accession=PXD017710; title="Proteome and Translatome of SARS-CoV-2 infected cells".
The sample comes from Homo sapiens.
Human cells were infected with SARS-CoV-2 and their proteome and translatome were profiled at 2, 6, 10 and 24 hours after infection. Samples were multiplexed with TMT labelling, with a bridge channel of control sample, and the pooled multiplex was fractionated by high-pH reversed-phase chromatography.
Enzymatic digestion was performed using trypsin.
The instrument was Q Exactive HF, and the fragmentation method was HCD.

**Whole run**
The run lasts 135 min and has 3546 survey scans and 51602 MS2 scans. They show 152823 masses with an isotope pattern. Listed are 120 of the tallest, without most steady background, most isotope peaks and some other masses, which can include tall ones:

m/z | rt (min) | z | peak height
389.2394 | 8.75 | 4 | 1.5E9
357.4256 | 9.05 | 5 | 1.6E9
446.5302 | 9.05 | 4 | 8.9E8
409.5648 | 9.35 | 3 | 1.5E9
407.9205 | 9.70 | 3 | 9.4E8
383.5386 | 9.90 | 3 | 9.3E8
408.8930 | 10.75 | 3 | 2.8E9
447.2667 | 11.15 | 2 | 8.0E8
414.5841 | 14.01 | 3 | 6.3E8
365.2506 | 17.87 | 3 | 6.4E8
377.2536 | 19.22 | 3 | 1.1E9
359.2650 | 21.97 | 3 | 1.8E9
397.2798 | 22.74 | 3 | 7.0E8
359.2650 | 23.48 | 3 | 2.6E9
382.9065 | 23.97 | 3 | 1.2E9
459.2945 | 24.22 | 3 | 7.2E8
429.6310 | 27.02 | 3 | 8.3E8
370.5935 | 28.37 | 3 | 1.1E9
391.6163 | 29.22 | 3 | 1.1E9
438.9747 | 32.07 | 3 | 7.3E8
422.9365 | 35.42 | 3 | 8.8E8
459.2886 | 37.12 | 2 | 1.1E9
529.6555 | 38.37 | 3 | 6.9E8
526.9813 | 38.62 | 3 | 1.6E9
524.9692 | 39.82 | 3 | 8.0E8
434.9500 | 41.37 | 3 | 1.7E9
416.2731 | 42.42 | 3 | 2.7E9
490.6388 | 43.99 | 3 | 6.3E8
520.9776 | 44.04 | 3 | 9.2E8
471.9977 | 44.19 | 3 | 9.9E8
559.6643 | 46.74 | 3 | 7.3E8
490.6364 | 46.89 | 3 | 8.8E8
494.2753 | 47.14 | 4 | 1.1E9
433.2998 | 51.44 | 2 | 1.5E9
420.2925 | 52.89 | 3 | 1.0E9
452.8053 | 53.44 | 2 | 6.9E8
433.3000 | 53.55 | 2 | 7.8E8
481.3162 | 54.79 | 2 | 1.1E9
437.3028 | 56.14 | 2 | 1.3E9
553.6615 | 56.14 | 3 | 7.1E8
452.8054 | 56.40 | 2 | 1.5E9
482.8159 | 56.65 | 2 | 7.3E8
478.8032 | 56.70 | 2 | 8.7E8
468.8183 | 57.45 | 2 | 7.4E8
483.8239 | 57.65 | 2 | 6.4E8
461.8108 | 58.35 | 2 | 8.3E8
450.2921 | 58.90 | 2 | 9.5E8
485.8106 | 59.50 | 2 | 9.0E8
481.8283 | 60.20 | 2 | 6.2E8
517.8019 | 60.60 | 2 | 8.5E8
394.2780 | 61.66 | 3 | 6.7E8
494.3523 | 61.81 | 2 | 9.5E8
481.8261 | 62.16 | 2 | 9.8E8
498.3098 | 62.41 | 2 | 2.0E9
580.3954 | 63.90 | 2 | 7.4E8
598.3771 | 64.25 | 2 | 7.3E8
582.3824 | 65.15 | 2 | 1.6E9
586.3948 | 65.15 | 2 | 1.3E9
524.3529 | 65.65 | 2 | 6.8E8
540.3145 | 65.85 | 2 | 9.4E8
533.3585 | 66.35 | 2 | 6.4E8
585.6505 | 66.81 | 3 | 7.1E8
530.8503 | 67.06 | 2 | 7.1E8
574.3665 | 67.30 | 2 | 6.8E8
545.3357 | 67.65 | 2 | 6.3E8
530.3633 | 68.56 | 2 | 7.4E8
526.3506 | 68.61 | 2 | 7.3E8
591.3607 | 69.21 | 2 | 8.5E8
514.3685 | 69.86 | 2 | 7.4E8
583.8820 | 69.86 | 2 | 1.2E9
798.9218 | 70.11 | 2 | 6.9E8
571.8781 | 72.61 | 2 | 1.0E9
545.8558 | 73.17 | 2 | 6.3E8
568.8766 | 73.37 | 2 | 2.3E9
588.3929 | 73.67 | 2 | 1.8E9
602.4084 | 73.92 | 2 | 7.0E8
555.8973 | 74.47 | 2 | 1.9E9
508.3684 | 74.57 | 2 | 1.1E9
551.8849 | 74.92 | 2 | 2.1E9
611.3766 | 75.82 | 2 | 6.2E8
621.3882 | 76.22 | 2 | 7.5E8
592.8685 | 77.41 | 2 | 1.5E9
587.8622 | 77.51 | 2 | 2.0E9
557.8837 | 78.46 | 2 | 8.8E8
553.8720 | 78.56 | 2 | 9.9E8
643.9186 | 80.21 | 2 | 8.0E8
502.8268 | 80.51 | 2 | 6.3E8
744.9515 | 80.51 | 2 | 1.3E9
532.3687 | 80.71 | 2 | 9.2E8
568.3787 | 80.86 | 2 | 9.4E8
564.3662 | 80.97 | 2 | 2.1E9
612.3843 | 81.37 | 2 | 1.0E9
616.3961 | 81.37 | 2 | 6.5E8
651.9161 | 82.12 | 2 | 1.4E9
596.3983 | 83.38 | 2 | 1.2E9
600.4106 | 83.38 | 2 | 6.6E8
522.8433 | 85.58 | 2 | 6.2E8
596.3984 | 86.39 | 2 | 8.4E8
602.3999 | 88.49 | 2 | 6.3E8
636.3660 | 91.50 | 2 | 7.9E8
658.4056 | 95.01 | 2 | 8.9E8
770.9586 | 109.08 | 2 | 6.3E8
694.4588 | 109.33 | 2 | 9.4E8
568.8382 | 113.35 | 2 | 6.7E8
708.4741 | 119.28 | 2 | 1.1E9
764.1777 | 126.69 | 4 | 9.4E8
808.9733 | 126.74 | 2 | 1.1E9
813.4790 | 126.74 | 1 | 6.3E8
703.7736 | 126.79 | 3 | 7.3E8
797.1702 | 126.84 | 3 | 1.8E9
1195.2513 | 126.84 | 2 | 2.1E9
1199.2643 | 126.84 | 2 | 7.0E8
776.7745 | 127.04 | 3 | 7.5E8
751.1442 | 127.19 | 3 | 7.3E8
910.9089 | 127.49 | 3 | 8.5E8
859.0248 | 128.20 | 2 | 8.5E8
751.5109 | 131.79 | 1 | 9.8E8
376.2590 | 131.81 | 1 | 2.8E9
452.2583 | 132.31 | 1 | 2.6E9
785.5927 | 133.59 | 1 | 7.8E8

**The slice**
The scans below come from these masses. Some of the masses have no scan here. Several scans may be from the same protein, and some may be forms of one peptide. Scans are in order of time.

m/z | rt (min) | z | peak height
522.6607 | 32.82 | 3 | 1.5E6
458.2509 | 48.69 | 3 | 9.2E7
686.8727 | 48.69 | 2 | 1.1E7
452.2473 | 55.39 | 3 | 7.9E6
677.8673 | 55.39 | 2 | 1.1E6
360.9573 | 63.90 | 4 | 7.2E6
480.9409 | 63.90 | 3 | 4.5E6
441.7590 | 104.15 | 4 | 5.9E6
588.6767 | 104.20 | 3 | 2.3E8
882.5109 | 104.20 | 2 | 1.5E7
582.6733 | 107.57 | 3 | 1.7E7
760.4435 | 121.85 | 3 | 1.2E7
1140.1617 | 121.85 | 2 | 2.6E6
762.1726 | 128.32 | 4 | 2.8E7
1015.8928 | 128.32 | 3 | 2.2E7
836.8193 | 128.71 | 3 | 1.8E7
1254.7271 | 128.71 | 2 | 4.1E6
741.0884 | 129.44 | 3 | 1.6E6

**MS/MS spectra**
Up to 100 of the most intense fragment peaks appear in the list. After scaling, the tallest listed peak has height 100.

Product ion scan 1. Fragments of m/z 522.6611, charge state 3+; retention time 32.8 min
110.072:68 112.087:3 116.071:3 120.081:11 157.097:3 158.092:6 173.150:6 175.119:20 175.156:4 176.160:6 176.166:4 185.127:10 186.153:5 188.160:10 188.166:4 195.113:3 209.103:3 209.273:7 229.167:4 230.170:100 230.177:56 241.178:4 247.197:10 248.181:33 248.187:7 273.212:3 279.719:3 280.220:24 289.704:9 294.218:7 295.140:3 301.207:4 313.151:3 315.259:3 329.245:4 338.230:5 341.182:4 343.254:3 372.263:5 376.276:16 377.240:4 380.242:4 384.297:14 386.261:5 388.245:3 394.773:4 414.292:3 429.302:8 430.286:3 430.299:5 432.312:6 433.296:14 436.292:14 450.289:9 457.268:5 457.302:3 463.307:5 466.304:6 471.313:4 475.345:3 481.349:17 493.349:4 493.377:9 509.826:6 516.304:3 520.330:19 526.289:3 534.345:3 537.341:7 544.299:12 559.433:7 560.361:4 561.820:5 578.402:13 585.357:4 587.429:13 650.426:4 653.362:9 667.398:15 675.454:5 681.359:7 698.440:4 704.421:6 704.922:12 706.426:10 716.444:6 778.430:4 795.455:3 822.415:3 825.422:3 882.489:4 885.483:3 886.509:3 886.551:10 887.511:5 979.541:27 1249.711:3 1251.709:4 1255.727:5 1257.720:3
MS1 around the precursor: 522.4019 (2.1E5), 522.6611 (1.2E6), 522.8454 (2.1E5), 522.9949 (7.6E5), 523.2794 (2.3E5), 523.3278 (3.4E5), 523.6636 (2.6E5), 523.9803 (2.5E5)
Sequence: [+229.1629]-K[+229.1629]PSQFSGK[+229.1629]
Reliability: 99%
Protein: Transmembrane protein 131 (TMEM131, Q92545)
Peak annotations: 376.276: y1 | 433.296: y2 | 520.330: y3 | 667.398: y4 | 795.455: y5 | 882.489: y6 | 979.541: y7 | 587.429: b1 | 294.218: b1^2+ | 386.261: b3^2+ | 450.289: b4^2+ | 778.430: y5-NH3 | 559.433: a1 | 120.081: imm F | 230.170: cleaved tag

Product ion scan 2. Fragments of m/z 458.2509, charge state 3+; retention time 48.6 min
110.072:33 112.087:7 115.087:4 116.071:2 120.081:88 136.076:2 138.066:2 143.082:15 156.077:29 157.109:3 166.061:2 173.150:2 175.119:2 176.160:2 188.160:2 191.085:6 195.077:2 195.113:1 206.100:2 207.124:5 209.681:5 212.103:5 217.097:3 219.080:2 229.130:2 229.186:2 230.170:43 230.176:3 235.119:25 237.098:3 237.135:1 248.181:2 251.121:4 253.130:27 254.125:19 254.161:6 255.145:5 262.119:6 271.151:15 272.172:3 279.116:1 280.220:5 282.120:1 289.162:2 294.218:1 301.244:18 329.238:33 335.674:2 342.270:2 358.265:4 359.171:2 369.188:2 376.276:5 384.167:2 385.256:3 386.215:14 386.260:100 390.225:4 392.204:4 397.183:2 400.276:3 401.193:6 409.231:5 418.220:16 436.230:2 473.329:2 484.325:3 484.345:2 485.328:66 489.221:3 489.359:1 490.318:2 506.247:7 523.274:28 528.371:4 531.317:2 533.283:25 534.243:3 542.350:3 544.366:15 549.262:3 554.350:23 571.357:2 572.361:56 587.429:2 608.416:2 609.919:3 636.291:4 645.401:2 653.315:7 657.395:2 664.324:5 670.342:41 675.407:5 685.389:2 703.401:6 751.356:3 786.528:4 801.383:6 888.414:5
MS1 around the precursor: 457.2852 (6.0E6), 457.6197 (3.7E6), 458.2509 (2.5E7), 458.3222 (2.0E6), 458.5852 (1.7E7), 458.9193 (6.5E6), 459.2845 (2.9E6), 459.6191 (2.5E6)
Sequence: [+229.1629]-VGVSMFNRPH
Reliability: 99%
Protein: Transmembrane protein 14C (TMEM14C, Q9P0S9)
Peak annotations: 156.077: y1 | 253.130: y2 | 409.231: y3 | 523.274: y4 | 670.342: y5 | 335.674: y5^2+ | 801.383: y6 | 401.193: y6^2+ | 888.414: y7 | 329.238: b1 | 386.260: b2 | 485.328: b3 | 572.361: b4 | 703.401: b5 | 138.066: y1-H2O | 235.119: y2-H2O | 392.204: y3-NH3 | 506.247: y4-NH3 | 653.315: y5-NH3 | 554.350: b4-H2O | 685.389: b5-H2O | 301.244: a1 | 358.265: a2 | 544.366: a4 | 675.407: a5 | 191.085: internal SM-CO | 219.080: internal SM | 251.121: internal MF-CO | 254.161: internal RP | 262.119: internal FN | 271.151: internal NR | 279.116: internal MF | 418.220: internal FNR | 549.262: internal MFNR | 110.072: imm H | 112.087: imm R-NH3 | 120.081: imm F | 230.170: cleaved tag

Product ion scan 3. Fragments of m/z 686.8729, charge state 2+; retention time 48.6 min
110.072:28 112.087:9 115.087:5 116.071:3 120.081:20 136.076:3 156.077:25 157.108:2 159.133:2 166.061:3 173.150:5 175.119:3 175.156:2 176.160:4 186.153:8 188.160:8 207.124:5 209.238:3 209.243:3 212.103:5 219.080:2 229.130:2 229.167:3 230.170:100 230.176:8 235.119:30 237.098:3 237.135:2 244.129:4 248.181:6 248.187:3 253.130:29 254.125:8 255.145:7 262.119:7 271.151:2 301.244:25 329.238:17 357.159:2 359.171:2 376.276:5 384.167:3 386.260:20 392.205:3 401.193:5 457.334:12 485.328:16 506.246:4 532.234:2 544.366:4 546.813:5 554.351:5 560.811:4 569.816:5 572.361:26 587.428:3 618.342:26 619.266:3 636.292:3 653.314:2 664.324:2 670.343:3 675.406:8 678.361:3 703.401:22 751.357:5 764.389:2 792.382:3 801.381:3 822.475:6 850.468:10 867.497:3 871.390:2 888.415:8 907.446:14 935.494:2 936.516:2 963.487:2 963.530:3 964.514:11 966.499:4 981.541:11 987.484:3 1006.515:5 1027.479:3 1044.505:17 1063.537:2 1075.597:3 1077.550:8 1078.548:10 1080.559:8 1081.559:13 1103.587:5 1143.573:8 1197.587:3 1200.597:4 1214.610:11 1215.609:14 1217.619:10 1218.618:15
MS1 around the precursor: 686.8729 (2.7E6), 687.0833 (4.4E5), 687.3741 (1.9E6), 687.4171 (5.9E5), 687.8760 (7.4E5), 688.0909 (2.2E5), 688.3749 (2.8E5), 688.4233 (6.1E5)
Same neutral mass as scan 2, at another charge and at about the same time. Recurring here: that scan's b4, b5, y1, y2, y5, y6, y6^2+ and y7.
Sequence: [+229.1629]-VGVSMFNRPH
Reliability: 99%
Protein: Transmembrane protein 14C (TMEM14C, Q9P0S9)
Peak annotations: 156.077: y1 | 253.130: y2 | 670.343: y5 | 801.381: y6 | 401.193: y6^2+ | 888.415: y7 | 987.484: y8 | 1044.505: y9 | 329.238: b1 | 386.260: b2 | 485.328: b3 | 572.361: b4 | 703.401: b5 | 850.468: b6 | 964.514: b7 | 560.811: b8^2+ | 235.119: y2-H2O | 392.205: y3-NH3 | 506.246: y4-NH3 | 653.314: y5-NH3 | 871.390: y7-NH3 | 1027.479: y9-NH3 | 554.351: b4-H2O | 1103.587: b8-NH3 | 301.244: a1 | 457.334: a3 | 544.366: a4 | 675.406: a5 | 822.475: a6 | 936.516: a7 | 678.361: precursor-NH3^2+ | 244.129: internal GVS | 110.072: imm H | 112.087: imm R-NH3 | 120.081: imm F | 230.170: cleaved tag

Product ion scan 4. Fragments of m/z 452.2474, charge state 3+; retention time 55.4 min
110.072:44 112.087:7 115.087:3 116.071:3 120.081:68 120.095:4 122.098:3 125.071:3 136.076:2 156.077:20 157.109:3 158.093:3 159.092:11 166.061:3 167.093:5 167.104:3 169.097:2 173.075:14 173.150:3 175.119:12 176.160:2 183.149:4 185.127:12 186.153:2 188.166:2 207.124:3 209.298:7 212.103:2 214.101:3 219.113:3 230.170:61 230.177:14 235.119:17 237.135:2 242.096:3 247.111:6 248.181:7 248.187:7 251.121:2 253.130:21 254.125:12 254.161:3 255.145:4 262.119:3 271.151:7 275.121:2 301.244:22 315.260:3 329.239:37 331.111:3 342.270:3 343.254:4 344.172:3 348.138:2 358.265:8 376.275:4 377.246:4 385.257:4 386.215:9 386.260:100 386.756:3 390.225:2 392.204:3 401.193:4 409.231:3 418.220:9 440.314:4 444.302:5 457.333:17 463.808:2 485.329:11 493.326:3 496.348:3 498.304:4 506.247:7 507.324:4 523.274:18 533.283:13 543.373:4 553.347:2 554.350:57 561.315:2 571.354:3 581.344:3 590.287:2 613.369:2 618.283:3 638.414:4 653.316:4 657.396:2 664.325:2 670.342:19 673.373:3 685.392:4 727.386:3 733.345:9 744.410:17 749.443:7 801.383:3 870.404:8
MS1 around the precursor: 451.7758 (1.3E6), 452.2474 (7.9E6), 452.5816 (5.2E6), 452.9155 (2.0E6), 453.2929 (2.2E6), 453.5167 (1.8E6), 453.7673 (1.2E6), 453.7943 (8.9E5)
Relative to scan 2, the neutral mass is about 18.01 Da lighter. The peaks in common include that scan's b3, y1, y2, y3, y4, y5, y6 and y6^2+. Moved by the same mass: that scan's b4 to 554.350, b5 to 685.392, y7 to 870.404.
Sequence: [+229.1629]-VGVS[-18.0106]MFNRPH
Reliability: 90%
Protein: Transmembrane protein 14C (TMEM14C, Q9P0S9)
Peak annotations: 156.077: y1 | 253.130: y2 | 409.231: y3 | 523.274: y4 | 670.342: y5 | 801.383: y6 | 401.193: y6^2+ | 870.404: y7 | 329.239: b1 | 386.260: b2 | 485.329: b3 | 554.350: b4 | 685.392: b5 | 235.119: y2-H2O | 392.204: y3-NH3 | 506.247: y4-NH3 | 653.316: y5-NH3 | 301.244: a1 | 358.265: a2 | 457.333: a3 | 657.396: a5 | 169.097: internal VS[-18.0106] | 254.161: internal RP | 262.119: internal FN | 271.151: internal NR | 348.138: internal S[-18.0106]MF | 418.220: internal FNR | 110.072: imm H | 112.087: imm R-NH3 | 120.081: imm F | 230.170: cleaved tag

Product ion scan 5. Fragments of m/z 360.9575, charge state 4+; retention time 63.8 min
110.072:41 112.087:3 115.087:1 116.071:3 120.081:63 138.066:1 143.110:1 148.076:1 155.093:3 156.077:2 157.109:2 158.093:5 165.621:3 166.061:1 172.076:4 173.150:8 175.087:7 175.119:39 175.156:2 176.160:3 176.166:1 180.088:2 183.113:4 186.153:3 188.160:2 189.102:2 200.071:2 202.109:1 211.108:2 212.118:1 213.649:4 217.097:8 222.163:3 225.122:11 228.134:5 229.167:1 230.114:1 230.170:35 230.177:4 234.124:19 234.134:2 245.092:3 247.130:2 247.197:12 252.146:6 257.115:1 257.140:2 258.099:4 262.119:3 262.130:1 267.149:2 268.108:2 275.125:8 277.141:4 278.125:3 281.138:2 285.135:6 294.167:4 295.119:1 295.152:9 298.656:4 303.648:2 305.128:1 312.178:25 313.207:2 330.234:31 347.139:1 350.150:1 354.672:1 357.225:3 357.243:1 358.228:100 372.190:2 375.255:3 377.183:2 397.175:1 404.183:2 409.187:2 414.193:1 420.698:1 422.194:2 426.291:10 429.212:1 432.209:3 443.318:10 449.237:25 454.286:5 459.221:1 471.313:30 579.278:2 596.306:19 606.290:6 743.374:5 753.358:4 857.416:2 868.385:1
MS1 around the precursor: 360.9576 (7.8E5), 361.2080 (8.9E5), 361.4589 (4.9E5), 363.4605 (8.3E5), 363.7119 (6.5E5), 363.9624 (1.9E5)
Sequence: [+229.1629]-QILNFFHHR
Reliability: 99%
Protein: RAB7A-interacting MON1-CCZ1 complex subunit 1 (RIMOC1, A6NDU8)
Peak annotations: 175.119: y1 | 312.178: y2 | 449.237: y3 | 225.122: y3^2+ | 596.306: y4 | 298.656: y4^2+ | 743.374: y5 | 372.190: y5^2+ | 857.416: y6 | 429.212: y6^2+ | 358.228: b1 | 471.313: b2 | 157.109: y1-H2O | 158.093: y1-NH3 | 294.167: y2-H2O | 295.152: y2-NH3 | 432.209: y3-NH3 | 579.278: y4-NH3 | 420.698: y6-NH3^2+ | 454.286: b2-NH3 | 330.234: a1 | 443.318: a2 | 228.134: internal LN | 234.124: internal NF-CO | 247.130: internal HH-CO | 257.140: internal FH-CO | 262.119: internal NF | 275.125: internal HH | 285.135: internal FH | 409.187: internal NFF | 422.194: internal FHH | 110.072: imm H | 112.087: imm R-NH3 | 120.081: imm F | 230.170: cleaved tag

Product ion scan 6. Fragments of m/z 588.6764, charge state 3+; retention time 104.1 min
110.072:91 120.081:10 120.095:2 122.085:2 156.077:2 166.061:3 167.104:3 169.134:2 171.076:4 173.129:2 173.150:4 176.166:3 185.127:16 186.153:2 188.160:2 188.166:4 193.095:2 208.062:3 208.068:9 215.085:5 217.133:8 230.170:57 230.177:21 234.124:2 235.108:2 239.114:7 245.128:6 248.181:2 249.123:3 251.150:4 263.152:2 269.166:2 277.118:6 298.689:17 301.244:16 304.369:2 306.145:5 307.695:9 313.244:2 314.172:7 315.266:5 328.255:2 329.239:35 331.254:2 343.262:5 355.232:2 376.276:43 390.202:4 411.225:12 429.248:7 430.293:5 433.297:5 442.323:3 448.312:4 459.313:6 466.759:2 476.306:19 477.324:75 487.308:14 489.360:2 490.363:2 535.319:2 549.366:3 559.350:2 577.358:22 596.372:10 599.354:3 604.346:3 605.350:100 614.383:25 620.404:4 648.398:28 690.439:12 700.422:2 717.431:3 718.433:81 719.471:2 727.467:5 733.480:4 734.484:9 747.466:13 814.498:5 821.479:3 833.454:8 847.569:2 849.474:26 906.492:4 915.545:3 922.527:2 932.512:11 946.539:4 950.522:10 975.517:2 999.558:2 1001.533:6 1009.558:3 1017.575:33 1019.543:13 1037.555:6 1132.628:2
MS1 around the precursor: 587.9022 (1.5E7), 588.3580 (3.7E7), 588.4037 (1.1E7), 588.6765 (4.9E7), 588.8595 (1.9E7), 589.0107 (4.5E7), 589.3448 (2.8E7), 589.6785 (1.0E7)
Sequence: [+229.1629]-VFELMTSLHTK[+229.1629]
Reliability: 99%
Protein: Proteasome activator complex subunit 1 (PSME1, Q06323)
Peak annotations: 376.276: y1 | 477.324: y2 | 614.383: y3 | 307.695: y3^2+ | 727.467: y4 | 814.498: y5 | 915.545: y6 | 329.239: b1 | 476.306: b2 | 605.350: b3 | 718.433: b4 | 849.474: b5 | 950.522: b6 | 1037.555: b7 | 459.313: y2-H2O | 596.372: y3-H2O | 298.689: y3-H2O^2+ | 355.232: y4-H2O^2+ | 700.422: b4-H2O | 932.512: b6-H2O | 1019.543: b7-H2O | 1132.628: b8-H2O | 301.244: a1 | 448.312: a2 | 577.358: a3 | 690.439: a4 | 821.479: a5 | 922.527: a6 | 1009.558: a7 | 239.114: internal HT | 249.123: internal FE-CO | 251.150: internal LH | 277.118: internal FE | 390.202: internal FEL | 110.072: imm H | 120.081: imm F | 230.170: cleaved tag

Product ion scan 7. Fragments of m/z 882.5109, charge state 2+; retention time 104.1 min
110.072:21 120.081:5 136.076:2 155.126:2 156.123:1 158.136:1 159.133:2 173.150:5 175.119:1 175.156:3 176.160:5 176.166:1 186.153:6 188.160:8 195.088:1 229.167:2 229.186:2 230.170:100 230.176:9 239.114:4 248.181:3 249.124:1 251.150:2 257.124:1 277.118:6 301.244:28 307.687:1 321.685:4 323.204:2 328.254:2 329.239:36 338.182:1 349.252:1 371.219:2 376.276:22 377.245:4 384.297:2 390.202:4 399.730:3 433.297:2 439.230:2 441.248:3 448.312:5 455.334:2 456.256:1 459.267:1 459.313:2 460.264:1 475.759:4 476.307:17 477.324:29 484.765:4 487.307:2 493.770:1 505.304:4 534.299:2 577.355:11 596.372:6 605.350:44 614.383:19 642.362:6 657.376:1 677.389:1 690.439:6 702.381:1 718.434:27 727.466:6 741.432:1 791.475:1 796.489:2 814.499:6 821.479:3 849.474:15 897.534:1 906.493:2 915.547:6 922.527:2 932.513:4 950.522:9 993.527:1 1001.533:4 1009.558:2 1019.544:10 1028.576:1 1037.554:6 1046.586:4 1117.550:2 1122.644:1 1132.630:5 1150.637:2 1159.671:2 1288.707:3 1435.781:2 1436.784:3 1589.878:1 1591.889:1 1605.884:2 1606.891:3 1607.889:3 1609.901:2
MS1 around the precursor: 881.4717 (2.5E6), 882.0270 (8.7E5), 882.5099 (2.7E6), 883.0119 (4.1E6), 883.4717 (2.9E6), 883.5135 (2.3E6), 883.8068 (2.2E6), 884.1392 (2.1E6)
The same neutral mass as scan 6, in a different charge state and at about the same time. Recurring here: that scan's b6, b7, y1, y2, y3, y4, y5 and y6.
Sequence: [+229.1629]-VFELMTSLHTK[+229.1629]
Reliability: 99%
Protein: Proteasome activator complex subunit 1 (PSME1, Q06323)
Peak annotations: 376.276: y1 | 477.324: y2 | 614.383: y3 | 727.466: y4 | 814.499: y5 | 915.547: y6 | 1046.586: y7 | 1159.671: y8 | 1288.707: y9 | 1435.781: y10 | 329.239: b1 | 476.307: b2 | 605.350: b3 | 718.434: b4 | 849.474: b5 | 950.522: b6 | 1037.554: b7 | 1150.637: b8 | 459.313: y2-H2O | 596.372: y3-H2O | 796.489: y5-H2O | 897.534: y6-H2O | 1028.576: y7-H2O | 932.513: b6-H2O | 1019.544: b7-H2O | 1132.630: b8-H2O | 301.244: a1 | 448.312: a2 | 577.355: a3 | 690.439: a4 | 821.479: a5 | 922.527: a6 | 1009.558: a7 | 1122.644: a8 | 239.114: internal HT | 249.124: internal FE-CO | 251.150: internal LH | 277.118: internal FE | 338.182: internal SLH | 390.202: internal FEL | 439.230: internal TSLH | 110.072: imm H | 120.081: imm F | 230.170: cleaved tag | 1436.784: y10 isotope

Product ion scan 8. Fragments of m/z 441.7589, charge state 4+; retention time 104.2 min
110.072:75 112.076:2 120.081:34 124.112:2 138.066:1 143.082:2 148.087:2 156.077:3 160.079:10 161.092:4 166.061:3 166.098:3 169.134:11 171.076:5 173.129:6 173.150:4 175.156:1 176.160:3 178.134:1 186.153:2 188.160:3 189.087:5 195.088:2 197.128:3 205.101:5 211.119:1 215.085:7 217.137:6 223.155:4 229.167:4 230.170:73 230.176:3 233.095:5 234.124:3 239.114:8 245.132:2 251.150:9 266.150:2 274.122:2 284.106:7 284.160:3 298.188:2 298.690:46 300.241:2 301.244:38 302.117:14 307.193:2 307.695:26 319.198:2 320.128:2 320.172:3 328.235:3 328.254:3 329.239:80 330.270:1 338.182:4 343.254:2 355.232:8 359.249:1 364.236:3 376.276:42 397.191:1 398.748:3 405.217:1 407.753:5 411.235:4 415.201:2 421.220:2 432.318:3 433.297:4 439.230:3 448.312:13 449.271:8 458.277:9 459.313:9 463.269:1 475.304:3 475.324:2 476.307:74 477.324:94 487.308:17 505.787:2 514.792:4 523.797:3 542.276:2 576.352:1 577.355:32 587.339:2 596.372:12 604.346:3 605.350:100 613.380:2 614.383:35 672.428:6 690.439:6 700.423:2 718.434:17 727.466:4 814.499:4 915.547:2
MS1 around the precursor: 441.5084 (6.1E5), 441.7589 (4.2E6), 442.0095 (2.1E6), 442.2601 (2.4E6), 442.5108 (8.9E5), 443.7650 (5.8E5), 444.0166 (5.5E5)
Same neutral mass as scan 7, in a different charge state and at about the same time. Recurring here: that scan's b3, b4, y1, y2, y3, y4, y5 and y6.
Sequence: [+229.1629]-VFELMTSLHTK[+229.1629]
Reliability: 99%
Protein: Proteasome activator complex subunit 1 (PSME1, Q06323)
Peak annotations: 376.276: y1 | 477.324: y2 | 614.383: y3 | 307.695: y3^2+ | 727.466: y4 | 364.236: y4^2+ | 814.499: y5 | 407.753: y5^2+ | 915.547: y6 | 458.277: y6^2+ | 523.797: y7^2+ | 329.239: b1 | 476.307: b2 | 605.350: b3 | 718.434: b4 | 359.249: y1-NH3 | 459.313: y2-H2O | 596.372: y3-H2O | 298.690: y3-H2O^2+ | 355.232: y4-H2O^2+ | 398.748: y5-H2O^2+ | 449.271: y6-H2O^2+ | 514.792: y7-H2O^2+ | 587.339: b3-H2O | 700.423: b4-H2O | 301.244: a1 | 448.312: a2 | 577.355: a3 | 690.439: a4 | 161.092: internal TS-CO | 171.076: internal TS-H2O | 189.087: internal TS | 205.101: internal MT-CO | 211.119: internal HT-CO | 215.085: internal MT-H2O | 217.137: internal LM-CO | 223.155: internal LH-CO | 233.095: internal MT | 239.114: internal HT | 245.132: internal LM | 251.150: internal LH | 302.117: internal MTS-H2O | 320.128: internal MTS | 320.172: internal SLH-H2O | 338.182: internal SLH | 439.230: internal TSLH | 110.072: imm H | 120.081: imm F | 230.170: cleaved tag

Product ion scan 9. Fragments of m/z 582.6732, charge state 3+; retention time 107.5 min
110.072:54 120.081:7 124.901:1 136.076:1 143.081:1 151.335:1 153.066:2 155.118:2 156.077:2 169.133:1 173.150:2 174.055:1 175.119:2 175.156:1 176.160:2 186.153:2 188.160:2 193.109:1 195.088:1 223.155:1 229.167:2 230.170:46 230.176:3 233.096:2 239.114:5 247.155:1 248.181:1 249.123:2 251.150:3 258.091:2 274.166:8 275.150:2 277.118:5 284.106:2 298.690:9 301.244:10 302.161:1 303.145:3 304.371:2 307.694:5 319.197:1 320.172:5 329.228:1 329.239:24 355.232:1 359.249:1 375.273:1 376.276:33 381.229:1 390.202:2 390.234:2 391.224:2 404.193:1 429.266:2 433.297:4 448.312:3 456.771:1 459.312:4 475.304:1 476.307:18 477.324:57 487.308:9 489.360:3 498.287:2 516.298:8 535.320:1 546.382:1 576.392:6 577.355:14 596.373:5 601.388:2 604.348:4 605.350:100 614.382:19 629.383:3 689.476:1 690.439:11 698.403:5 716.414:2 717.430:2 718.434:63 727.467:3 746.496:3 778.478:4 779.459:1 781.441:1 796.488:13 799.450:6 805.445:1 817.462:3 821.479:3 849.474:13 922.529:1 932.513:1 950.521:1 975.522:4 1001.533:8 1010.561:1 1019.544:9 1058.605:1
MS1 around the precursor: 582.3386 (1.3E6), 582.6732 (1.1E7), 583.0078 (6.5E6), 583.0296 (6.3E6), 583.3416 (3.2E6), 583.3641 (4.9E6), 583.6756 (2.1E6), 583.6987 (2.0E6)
Compared with scan 8, this peptide measures about 18.01 Da lighter. The peaks in common include that scan's b2, b3, b4, y1, y2, y3, y3^2+ and y4. Shifted by that mass: that scan's y5 to 796.488.
Sequence: [+229.1629]-VFELMTS[-18.0106]LHTK[+229.1629]
Reliability: 90%
Protein: Proteasome activator complex subunit 1 (PSME1, Q06323)
Peak annotations: 376.276: y1 | 477.324: y2 | 614.382: y3 | 307.694: y3^2+ | 727.467: y4 | 796.488: y5 | 329.239: b1 | 476.307: b2 | 605.350: b3 | 718.434: b4 | 849.474: b5 | 950.521: b6 | 1019.544: b7 | 359.249: y1-NH3 | 459.312: y2-H2O | 596.373: y3-H2O | 298.690: y3-H2O^2+ | 355.232: y4-H2O^2+ | 778.478: y5-H2O | 779.459: y5-NH3 | 390.234: y5-NH3^2+ | 1010.561: y7-H2O | 932.513: b6-H2O | 1001.533: b7-H2O | 301.244: a1 | 448.312: a2 | 577.355: a3 | 690.439: a4 | 821.479: a5 | 922.529: a6 | 223.155: internal LH-CO | 233.096: internal MT | 239.114: internal HT | 249.123: internal FE-CO | 251.150: internal LH | 277.118: internal FE | 302.161: internal S[-18.0106]LH-H2O | 320.172: internal S[-18.0106]LH | 390.202: internal FEL | 110.072: imm H | 120.081: imm F | 230.170: cleaved tag

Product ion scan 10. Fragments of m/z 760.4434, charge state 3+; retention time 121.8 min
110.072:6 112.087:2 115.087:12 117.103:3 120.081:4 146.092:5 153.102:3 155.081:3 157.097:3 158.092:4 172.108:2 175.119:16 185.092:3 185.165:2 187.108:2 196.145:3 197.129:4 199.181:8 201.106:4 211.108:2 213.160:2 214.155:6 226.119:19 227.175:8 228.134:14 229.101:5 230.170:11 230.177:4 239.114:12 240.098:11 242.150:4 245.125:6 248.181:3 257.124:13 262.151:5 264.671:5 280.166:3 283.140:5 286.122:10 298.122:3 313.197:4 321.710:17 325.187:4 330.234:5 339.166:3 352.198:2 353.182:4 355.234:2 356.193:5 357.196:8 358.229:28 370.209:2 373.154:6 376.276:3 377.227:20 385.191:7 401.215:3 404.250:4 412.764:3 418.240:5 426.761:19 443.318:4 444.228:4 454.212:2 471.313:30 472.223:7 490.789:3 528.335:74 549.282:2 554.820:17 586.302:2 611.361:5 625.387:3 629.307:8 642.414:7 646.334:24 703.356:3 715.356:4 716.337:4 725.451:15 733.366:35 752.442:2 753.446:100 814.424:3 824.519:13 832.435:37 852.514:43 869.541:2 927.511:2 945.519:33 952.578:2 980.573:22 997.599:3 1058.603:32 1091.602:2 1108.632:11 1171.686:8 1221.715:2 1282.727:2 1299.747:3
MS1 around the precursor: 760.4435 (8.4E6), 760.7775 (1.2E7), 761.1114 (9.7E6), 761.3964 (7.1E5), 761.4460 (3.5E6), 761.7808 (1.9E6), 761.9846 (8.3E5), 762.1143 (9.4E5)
Sequence: [+229.1629]-QLGPQVQQIILVSPMGVSR
Reliability: 99%
Protein: General vesicular transport factor p115 (USO1, O60763)
Peak annotations: 175.119: y1 | 262.151: y2 | 418.240: y4 | 549.282: y5 | 646.334: y6 | 733.366: y7 | 832.435: y8 | 945.519: y9 | 1058.603: y10 | 1171.686: y11 | 1299.747: y12 | 358.229: b1 | 471.313: b2 | 528.335: b3 | 625.387: b4 | 753.446: b5 | 852.514: b6 | 980.573: b7 | 1108.632: b8 | 1221.715: b9 | 158.092: y1-NH3 | 245.125: y2-NH3 | 172.108: y3-H2O^2+ | 401.215: y4-NH3 | 629.307: y6-NH3 | 715.356: y7-H2O | 716.337: y7-NH3 | 814.424: y8-H2O | 927.511: y9-H2O | 1282.727: y12-NH3 | 1091.602: b8-NH3 | 330.234: a1 | 443.318: a2 | 725.451: a5 | 824.519: a6 | 952.578: a7 | 155.081: internal GP | 157.097: internal GV | 185.092: internal SP | 185.165: internal LV-CO | 187.108: internal VS | 199.181: internal II-CO | 201.106: internal PM-CO | 213.160: internal LV | 214.155: internal QI-CO | 226.119: internal PQ | 227.175: internal II | 228.134: internal QV | 229.101: internal PM | 242.150: internal QI | 257.124: internal QQ | 283.140: internal GPQ | 286.122: internal PMG | 325.187: internal PQV | 355.234: internal QII | 356.193: internal QVQ | 370.209: internal QQI | 373.154: internal SPMG | 385.191: internal PMGV | 472.223: internal PMGVS | 112.087: imm R-NH3 | 230.170: cleaved tag

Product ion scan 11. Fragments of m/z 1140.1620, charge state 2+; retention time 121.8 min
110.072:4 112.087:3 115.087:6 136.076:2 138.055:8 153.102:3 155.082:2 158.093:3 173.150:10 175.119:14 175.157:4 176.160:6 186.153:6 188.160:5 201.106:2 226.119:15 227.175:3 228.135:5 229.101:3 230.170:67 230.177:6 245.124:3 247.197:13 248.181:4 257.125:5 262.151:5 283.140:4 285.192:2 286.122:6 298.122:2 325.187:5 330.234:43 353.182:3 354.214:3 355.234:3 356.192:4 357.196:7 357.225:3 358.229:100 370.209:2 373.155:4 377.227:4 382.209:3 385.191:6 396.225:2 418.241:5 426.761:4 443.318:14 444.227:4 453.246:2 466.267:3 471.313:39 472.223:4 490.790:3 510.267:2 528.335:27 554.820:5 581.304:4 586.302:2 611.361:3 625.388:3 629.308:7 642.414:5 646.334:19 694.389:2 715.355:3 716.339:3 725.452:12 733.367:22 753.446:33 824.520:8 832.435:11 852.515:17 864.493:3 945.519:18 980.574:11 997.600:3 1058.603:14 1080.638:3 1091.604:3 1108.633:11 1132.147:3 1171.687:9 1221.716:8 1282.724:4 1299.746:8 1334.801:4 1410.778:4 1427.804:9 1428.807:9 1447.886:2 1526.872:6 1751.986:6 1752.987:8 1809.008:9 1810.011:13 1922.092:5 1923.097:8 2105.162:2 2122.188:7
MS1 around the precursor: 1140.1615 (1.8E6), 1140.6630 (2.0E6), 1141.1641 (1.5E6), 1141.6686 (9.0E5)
Same neutral mass as scan 10, in a different charge state and at about the same time. Recurring here: that scan's y4, y6, y7, y8, y9, y10, y11 and y12.
Sequence: [+229.1629]-QLGPQVQQIILVSPMGVSR
Reliability: 99%
Protein: General vesicular transport factor p115 (USO1, O60763)
Peak annotations: 175.119: y1 | 262.151: y2 | 418.241: y4 | 646.334: y6 | 733.367: y7 | 832.435: y8 | 945.519: y9 | 1058.603: y10 | 1171.687: y11 | 1299.746: y12 | 1427.804: y13 | 1526.872: y14 | 1751.986: y16 | 1809.008: y17 | 1922.092: y18 | 358.229: b1 | 471.313: b2 | 528.335: b3 | 625.388: b4 | 753.446: b5 | 852.515: b6 | 980.574: b7 | 1108.633: b8 | 1221.716: b9 | 1334.801: b10 | 1447.886: b11 | 158.093: y1-NH3 | 245.124: y2-NH3 | 629.308: y6-NH3 | 715.355: y7-H2O | 716.339: y7-NH3 | 1282.724: y12-NH3 | 1410.778: y13-NH3 | 1091.604: b8-NH3 | 330.234: a1 | 443.318: a2 | 725.452: a5 | 824.520: a6 | 1080.638: a8 | 155.082: internal GP | 201.106: internal PM-CO | 226.119: internal PQ | 227.175: internal II | 228.135: internal QV | 229.101: internal PM | 257.125: internal QQ | 283.140: internal GPQ | 286.122: internal PMG | 325.187: internal PQV | 355.234: internal QII | 356.192: internal QVQ | 370.209: internal QQI | 373.155: internal SPMG | 382.209: internal GPQV | 385.191: internal PMGV | 396.225: internal LGPQ | 453.246: internal PQVQ | 472.223: internal PMGVS | 581.304: internal PQVQQ | 694.389: internal PQVQQI | 112.087: imm R-NH3 | 230.170: cleaved tag | 1428.807: y13 isotope | 1752.987: y16 isotope | 1810.011: y17 isotope | 1923.097: y18 isotope

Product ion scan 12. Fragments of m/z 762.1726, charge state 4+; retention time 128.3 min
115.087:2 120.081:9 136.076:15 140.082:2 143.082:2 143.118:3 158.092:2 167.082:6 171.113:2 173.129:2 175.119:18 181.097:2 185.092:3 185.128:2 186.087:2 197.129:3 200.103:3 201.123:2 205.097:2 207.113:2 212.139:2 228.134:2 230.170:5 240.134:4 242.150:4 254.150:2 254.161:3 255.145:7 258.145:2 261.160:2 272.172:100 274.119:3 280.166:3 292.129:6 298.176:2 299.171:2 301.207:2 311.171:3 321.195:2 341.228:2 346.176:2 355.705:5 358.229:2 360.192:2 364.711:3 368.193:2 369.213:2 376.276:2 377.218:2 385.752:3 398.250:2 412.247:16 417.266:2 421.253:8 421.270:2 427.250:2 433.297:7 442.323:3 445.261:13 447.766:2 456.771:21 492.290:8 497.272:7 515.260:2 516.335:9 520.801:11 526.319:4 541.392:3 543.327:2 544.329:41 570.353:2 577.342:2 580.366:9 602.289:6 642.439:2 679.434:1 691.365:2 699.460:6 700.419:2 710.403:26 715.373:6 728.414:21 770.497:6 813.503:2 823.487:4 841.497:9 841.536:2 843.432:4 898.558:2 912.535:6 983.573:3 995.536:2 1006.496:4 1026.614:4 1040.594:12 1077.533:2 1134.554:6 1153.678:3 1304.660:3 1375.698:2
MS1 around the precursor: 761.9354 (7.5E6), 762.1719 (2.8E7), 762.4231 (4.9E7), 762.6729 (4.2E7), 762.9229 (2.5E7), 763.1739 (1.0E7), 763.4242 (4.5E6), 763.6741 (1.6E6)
Sequence: [+229.1629]-AGSVPSLAAGLLFGSLAGLGAYQLSQDPR
Reliability: 99%
Protein: Transmembrane protein 14C (TMEM14C, Q9P0S9)
Peak annotations: 175.119: y1 | 272.172: y2 | 515.260: y4 | 602.289: y5 | 715.373: y6 | 843.432: y7 | 1006.496: y8 | 1077.533: y9 | 1134.554: y10 | 1304.660: y12 | 1375.698: y13 | 301.207: b1 | 358.229: b2 | 445.261: b3 | 544.329: b4 | 728.414: b6 | 841.497: b7 | 912.535: b8 | 983.573: b9 | 1040.594: b10 | 1153.678: b11 | 158.092: y1-NH3 | 254.161: y2-H2O | 255.145: y2-NH3 | 427.250: b3-H2O | 526.319: b4-H2O | 710.403: b6-H2O | 823.487: b7-H2O | 417.266: a3 | 516.335: a4 | 700.419: a6 | 813.503: a7 | 115.087: internal AA-CO | 143.082: internal AA | 143.118: internal GL-CO | 167.082: internal PS-H2O | 171.113: internal GL | 173.129: internal SL-CO | 185.092: internal PS | 185.128: internal LA | 197.129: internal VP | 200.103: internal AAG | 201.123: internal SL | 205.097: internal FG | 228.134: internal GLG | 240.134: internal GSL-H2O | 242.150: internal QL | 258.145: internal GSL | 261.160: internal LF | 280.166: internal PSL-H2O | 292.129: internal YQ | 298.176: internal PSL | 299.171: internal AGLG | 369.213: internal PSLA | 497.272: internal PSLAAG | 120.081: imm F | 136.076: imm Y | 230.170: cleaved tag

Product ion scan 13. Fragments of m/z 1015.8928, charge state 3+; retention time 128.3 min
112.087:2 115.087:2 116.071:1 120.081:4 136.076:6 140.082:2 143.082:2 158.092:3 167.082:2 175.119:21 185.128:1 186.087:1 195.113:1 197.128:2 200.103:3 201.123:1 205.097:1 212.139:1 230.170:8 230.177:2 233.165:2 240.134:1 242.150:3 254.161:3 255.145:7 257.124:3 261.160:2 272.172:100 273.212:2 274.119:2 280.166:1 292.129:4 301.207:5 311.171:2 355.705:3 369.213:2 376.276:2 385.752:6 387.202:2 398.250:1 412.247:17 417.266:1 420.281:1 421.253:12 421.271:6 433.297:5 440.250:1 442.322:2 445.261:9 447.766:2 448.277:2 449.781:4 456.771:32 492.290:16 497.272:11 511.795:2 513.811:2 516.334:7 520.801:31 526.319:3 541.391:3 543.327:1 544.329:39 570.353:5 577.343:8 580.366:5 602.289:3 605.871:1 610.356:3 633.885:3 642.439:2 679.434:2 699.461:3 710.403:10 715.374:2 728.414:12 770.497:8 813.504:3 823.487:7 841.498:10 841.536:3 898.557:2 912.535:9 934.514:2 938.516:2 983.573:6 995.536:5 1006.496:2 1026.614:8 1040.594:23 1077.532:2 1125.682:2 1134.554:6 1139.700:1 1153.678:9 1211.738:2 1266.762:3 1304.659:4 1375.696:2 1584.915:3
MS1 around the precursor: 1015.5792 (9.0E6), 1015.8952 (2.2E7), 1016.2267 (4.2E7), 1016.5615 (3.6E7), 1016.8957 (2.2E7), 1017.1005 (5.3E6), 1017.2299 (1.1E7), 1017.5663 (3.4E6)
The same neutral mass as scan 12, at another charge and at about the same time. Recurring here: scan 12's y2, y5, y6, y8, y9, y10, y12 and y13.
Sequence: [+229.1629]-AGSVPSLAAGLLFGSLAGLGAYQLSQDPR
Reliability: 99%
Protein: Transmembrane protein 14C (TMEM14C, Q9P0S9)
Peak annotations: 175.119: y1 | 272.172: y2 | 387.202: y3 | 602.289: y5 | 715.374: y6 | 1006.496: y8 | 1077.532: y9 | 1134.554: y10 | 1304.659: y12 | 1375.696: y13 | 301.207: b1 | 445.261: b3 | 544.329: b4 | 728.414: b6 | 841.498: b7 | 912.535: b8 | 983.573: b9 | 1040.594: b10 | 1153.678: b11 | 1266.762: b12 | 158.092: y1-NH3 | 254.161: y2-H2O | 255.145: y2-NH3 | 526.319: b4-H2O | 710.403: b6-H2O | 823.487: b7-H2O | 273.212: a1 | 417.266: a3 | 516.334: a4 | 813.504: a7 | 1125.682: a11 | 115.087: internal AA-CO | 143.082: internal AA | 185.128: internal LA | 197.128: internal VP | 200.103: internal AAG | 201.123: internal SL | 205.097: internal FG | 233.165: internal LF-CO | 242.150: internal QL | 261.160: internal LF | 292.129: internal YQ | 369.213: internal PSLA | 440.250: internal PSLAA | 497.272: internal PSLAAG | 112.087: imm R-NH3 | 120.081: imm F | 136.076: imm Y | 230.170: cleaved tag
Further peaks fit a co-eluting peptide: [+229.1629]-VLVTGAAGQIAYSLLYSIGNGSVFGK[+229.1629], charge 3, m/z 1015.25; its peaks: 376.276: y1 | 433.297: y2 | 442.322: b2 | 541.391: b3 | 580.366: y3 | 642.439: b4 | 679.434: y4 | 699.461: b5 | 770.497: b6 | 841.536: b7 | 898.557: b8 | 1026.614: b9 | 1139.700: b10

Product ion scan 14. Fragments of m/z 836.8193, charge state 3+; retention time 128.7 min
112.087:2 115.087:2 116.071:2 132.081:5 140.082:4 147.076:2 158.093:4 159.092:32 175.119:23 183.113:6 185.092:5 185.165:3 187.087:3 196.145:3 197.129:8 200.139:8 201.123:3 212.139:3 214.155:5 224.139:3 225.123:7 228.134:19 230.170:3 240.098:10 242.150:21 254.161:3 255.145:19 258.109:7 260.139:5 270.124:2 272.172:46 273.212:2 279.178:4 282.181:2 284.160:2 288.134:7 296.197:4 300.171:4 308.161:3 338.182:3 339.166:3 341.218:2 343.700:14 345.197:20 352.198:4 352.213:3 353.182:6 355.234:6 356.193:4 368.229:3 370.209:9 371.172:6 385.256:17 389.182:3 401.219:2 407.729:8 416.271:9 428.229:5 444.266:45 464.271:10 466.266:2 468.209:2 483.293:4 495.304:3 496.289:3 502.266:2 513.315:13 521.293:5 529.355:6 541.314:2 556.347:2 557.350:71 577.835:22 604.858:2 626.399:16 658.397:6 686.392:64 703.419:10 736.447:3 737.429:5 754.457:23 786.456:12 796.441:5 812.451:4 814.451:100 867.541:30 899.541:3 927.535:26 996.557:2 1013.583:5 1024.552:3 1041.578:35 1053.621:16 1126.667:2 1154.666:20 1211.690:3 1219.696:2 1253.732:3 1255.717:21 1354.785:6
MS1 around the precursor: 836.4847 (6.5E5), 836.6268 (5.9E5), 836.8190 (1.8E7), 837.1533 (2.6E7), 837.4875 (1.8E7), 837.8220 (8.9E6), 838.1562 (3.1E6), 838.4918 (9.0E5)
Sequence: [+229.1629]-DVIEQLNLVTTWLQLQIPR
Reliability: 99%
Protein: Proteasome activator complex subunit 1 (PSME1, Q06323)
Peak annotations: 175.119: y1 | 272.172: y2 | 385.256: y3 | 513.315: y4 | 626.399: y5 | 754.457: y6 | 867.541: y7 | 1053.621: y8 | 577.835: y9^2+ | 1255.717: y10 | 345.197: b1 | 444.266: b2 | 557.350: b3 | 686.392: b4 | 814.451: b5 | 927.535: b6 | 1041.578: b7 | 1154.666: b8 | 1253.732: b9 | 1354.785: b10 | 158.093: y1-NH3 | 254.161: y2-H2O | 255.145: y2-NH3 | 368.229: y3-NH3 | 495.304: y4-H2O | 496.289: y4-NH3 | 737.429: y6-NH3 | 796.441: b5-H2O | 1024.552: b7-NH3 | 416.271: a2 | 529.355: a3 | 658.397: a4 | 786.456: a5 | 899.541: a6 | 1013.583: a7 | 1126.667: a8 | 183.113: internal VT-H2O | 200.139: internal LN-CO | 201.123: internal VT | 214.155: internal QL-CO | 228.134: internal LN | 240.098: internal EQ-H2O | 242.150: internal QL | 258.109: internal EQ | 260.139: internal TW-CO | 270.124: internal TW-H2O | 288.134: internal TW | 300.171: internal WL | 341.218: internal LNL | 355.234: internal LQL | 356.193: internal QLN | 370.209: internal QLQ | 371.172: internal TTW-H2O | 389.182: internal TTW | 401.219: internal TWL | 428.229: internal WLQ | 483.293: internal LQLQ | 502.266: internal TTWL | 541.314: internal WLQL | 112.087: imm R-NH3 | 159.092: imm W | 230.170: cleaved tag

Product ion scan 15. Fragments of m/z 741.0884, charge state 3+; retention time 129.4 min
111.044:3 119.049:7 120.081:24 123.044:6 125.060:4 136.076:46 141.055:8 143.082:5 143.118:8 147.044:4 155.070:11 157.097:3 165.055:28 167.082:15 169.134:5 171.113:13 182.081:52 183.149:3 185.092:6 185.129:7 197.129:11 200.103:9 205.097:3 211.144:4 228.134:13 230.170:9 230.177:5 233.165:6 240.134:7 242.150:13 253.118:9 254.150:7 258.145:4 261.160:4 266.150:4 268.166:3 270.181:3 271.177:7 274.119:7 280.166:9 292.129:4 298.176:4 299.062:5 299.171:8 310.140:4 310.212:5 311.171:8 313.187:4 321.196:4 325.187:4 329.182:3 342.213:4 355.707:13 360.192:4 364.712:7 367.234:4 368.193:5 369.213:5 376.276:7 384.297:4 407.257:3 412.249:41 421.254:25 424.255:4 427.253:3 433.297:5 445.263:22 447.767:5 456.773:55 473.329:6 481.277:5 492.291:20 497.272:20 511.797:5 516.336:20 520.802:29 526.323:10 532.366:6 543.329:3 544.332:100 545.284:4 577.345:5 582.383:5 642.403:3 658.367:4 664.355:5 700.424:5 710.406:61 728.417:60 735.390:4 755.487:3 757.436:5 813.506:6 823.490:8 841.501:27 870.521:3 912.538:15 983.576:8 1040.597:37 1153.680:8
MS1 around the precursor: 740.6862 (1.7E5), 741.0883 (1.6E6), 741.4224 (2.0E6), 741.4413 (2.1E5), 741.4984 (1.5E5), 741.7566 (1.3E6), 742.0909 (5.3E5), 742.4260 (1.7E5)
Relative to scan 13, this peptide measures about 824.41 Da lighter. Recurring here: that scan's b3, b4, b6, b7, b8, b9, b10 and b11. Moved by the same mass: scan 13's y8 to 182.081 (y1 here), y9 to 253.118 (y2 here), y10 to 310.140 (y3 here).
Sequence: [+229.1629]-AGSVPSLAAGLLFGSLAGLGAY
Reliability: 99%
Protein: Transmembrane protein 14C (TMEM14C, Q9P0S9)
Peak annotations: 182.081: y1 | 253.118: y2 | 310.140: y3 | 445.263: b3 | 544.332: b4 | 728.417: b6 | 841.501: b7 | 912.538: b8 | 983.576: b9 | 1040.597: b10 | 1153.680: b11 | 292.129: y3-H2O | 427.253: b3-H2O | 526.323: b4-H2O | 710.406: b6-H2O | 823.490: b7-H2O | 516.336: a4 | 700.424: a6 | 813.506: a7 | 143.082: internal AA | 143.118: internal GL-CO | 157.097: internal PS-CO | 167.082: internal PS-H2O | 169.134: internal VP-CO | 171.113: internal GL | 185.092: internal PS | 185.129: internal LA | 197.129: internal VP | 200.103: internal AAG | 205.097: internal FG | 228.134: internal GLG | 233.165: internal LF-CO | 240.134: internal GSL-H2O | 242.150: internal AGL | 258.145: internal GSL | 261.160: internal LF | 280.166: internal PSL-H2O | 298.176: internal PSL | 299.171: internal AGLG | 313.187: internal LAAG | 329.182: internal GSLA | 369.213: internal PSLA | 497.272: internal PSLAAG | 120.081: imm F | 136.076: imm Y | 230.170: cleaved tag

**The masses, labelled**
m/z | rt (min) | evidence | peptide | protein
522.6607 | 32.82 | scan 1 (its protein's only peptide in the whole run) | [+229.1629]-K[+229.1629]PSQFSGK[+229.1629] | TMEM131 (rests on one peptide)
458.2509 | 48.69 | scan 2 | [+229.1629]-VGVSMFNRPH | TMEM14C
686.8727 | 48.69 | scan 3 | [+229.1629]-VGVSMFNRPH | TMEM14C
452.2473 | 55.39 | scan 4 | [+229.1629]-VGVS[-18.0106]MFNRPH | TMEM14C
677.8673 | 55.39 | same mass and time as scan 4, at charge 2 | [+229.1629]-VGVS[-18.0106]MFNRPH | TMEM14C
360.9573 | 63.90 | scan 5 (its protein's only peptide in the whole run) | [+229.1629]-QILNFFHHR | RIMOC1 (rests on one peptide)
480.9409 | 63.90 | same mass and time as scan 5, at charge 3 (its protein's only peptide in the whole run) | [+229.1629]-QILNFFHHR | RIMOC1 (rests on one peptide)
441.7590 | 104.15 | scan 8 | [+229.1629]-VFELMTSLHTK[+229.1629] | PSME1
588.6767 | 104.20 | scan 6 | [+229.1629]-VFELMTSLHTK[+229.1629] | PSME1
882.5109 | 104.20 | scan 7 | [+229.1629]-VFELMTSLHTK[+229.1629] | PSME1
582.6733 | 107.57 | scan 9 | [+229.1629]-VFELMTS[-18.0106]LHTK[+229.1629] | PSME1
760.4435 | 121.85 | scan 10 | [+229.1629]-QLGPQVQQIILVSPMGVSR | USO1
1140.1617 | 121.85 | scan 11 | [+229.1629]-QLGPQVQQIILVSPMGVSR | USO1
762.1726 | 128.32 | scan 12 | [+229.1629]-AGSVPSLAAGLLFGSLAGLGAYQLSQDPR | TMEM14C
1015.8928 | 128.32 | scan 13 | [+229.1629]-AGSVPSLAAGLLFGSLAGLGAYQLSQDPR | TMEM14C
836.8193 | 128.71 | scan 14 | [+229.1629]-DVIEQLNLVTTWLQLQIPR | PSME1
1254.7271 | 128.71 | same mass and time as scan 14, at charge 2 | [+229.1629]-DVIEQLNLVTTWLQLQIPR | PSME1
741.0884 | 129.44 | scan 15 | [+229.1629]-AGSVPSLAAGLLFGSLAGLGAY | TMEM14C

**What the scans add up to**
- Scans 2, 3, 4, 12, 13 and 15: 3 peptides of Transmembrane protein 14C (TMEM14C, Q9P0S9). These scans cover residues 32-60 and 103-112 of its 112 residues.
- Scans 6, 7, 8, 9 and 14: 2 peptides of Proteasome activator complex subunit 1 (PSME1, Q06323). These scans cover residues 123-141 and 156-166 of its 249 residues.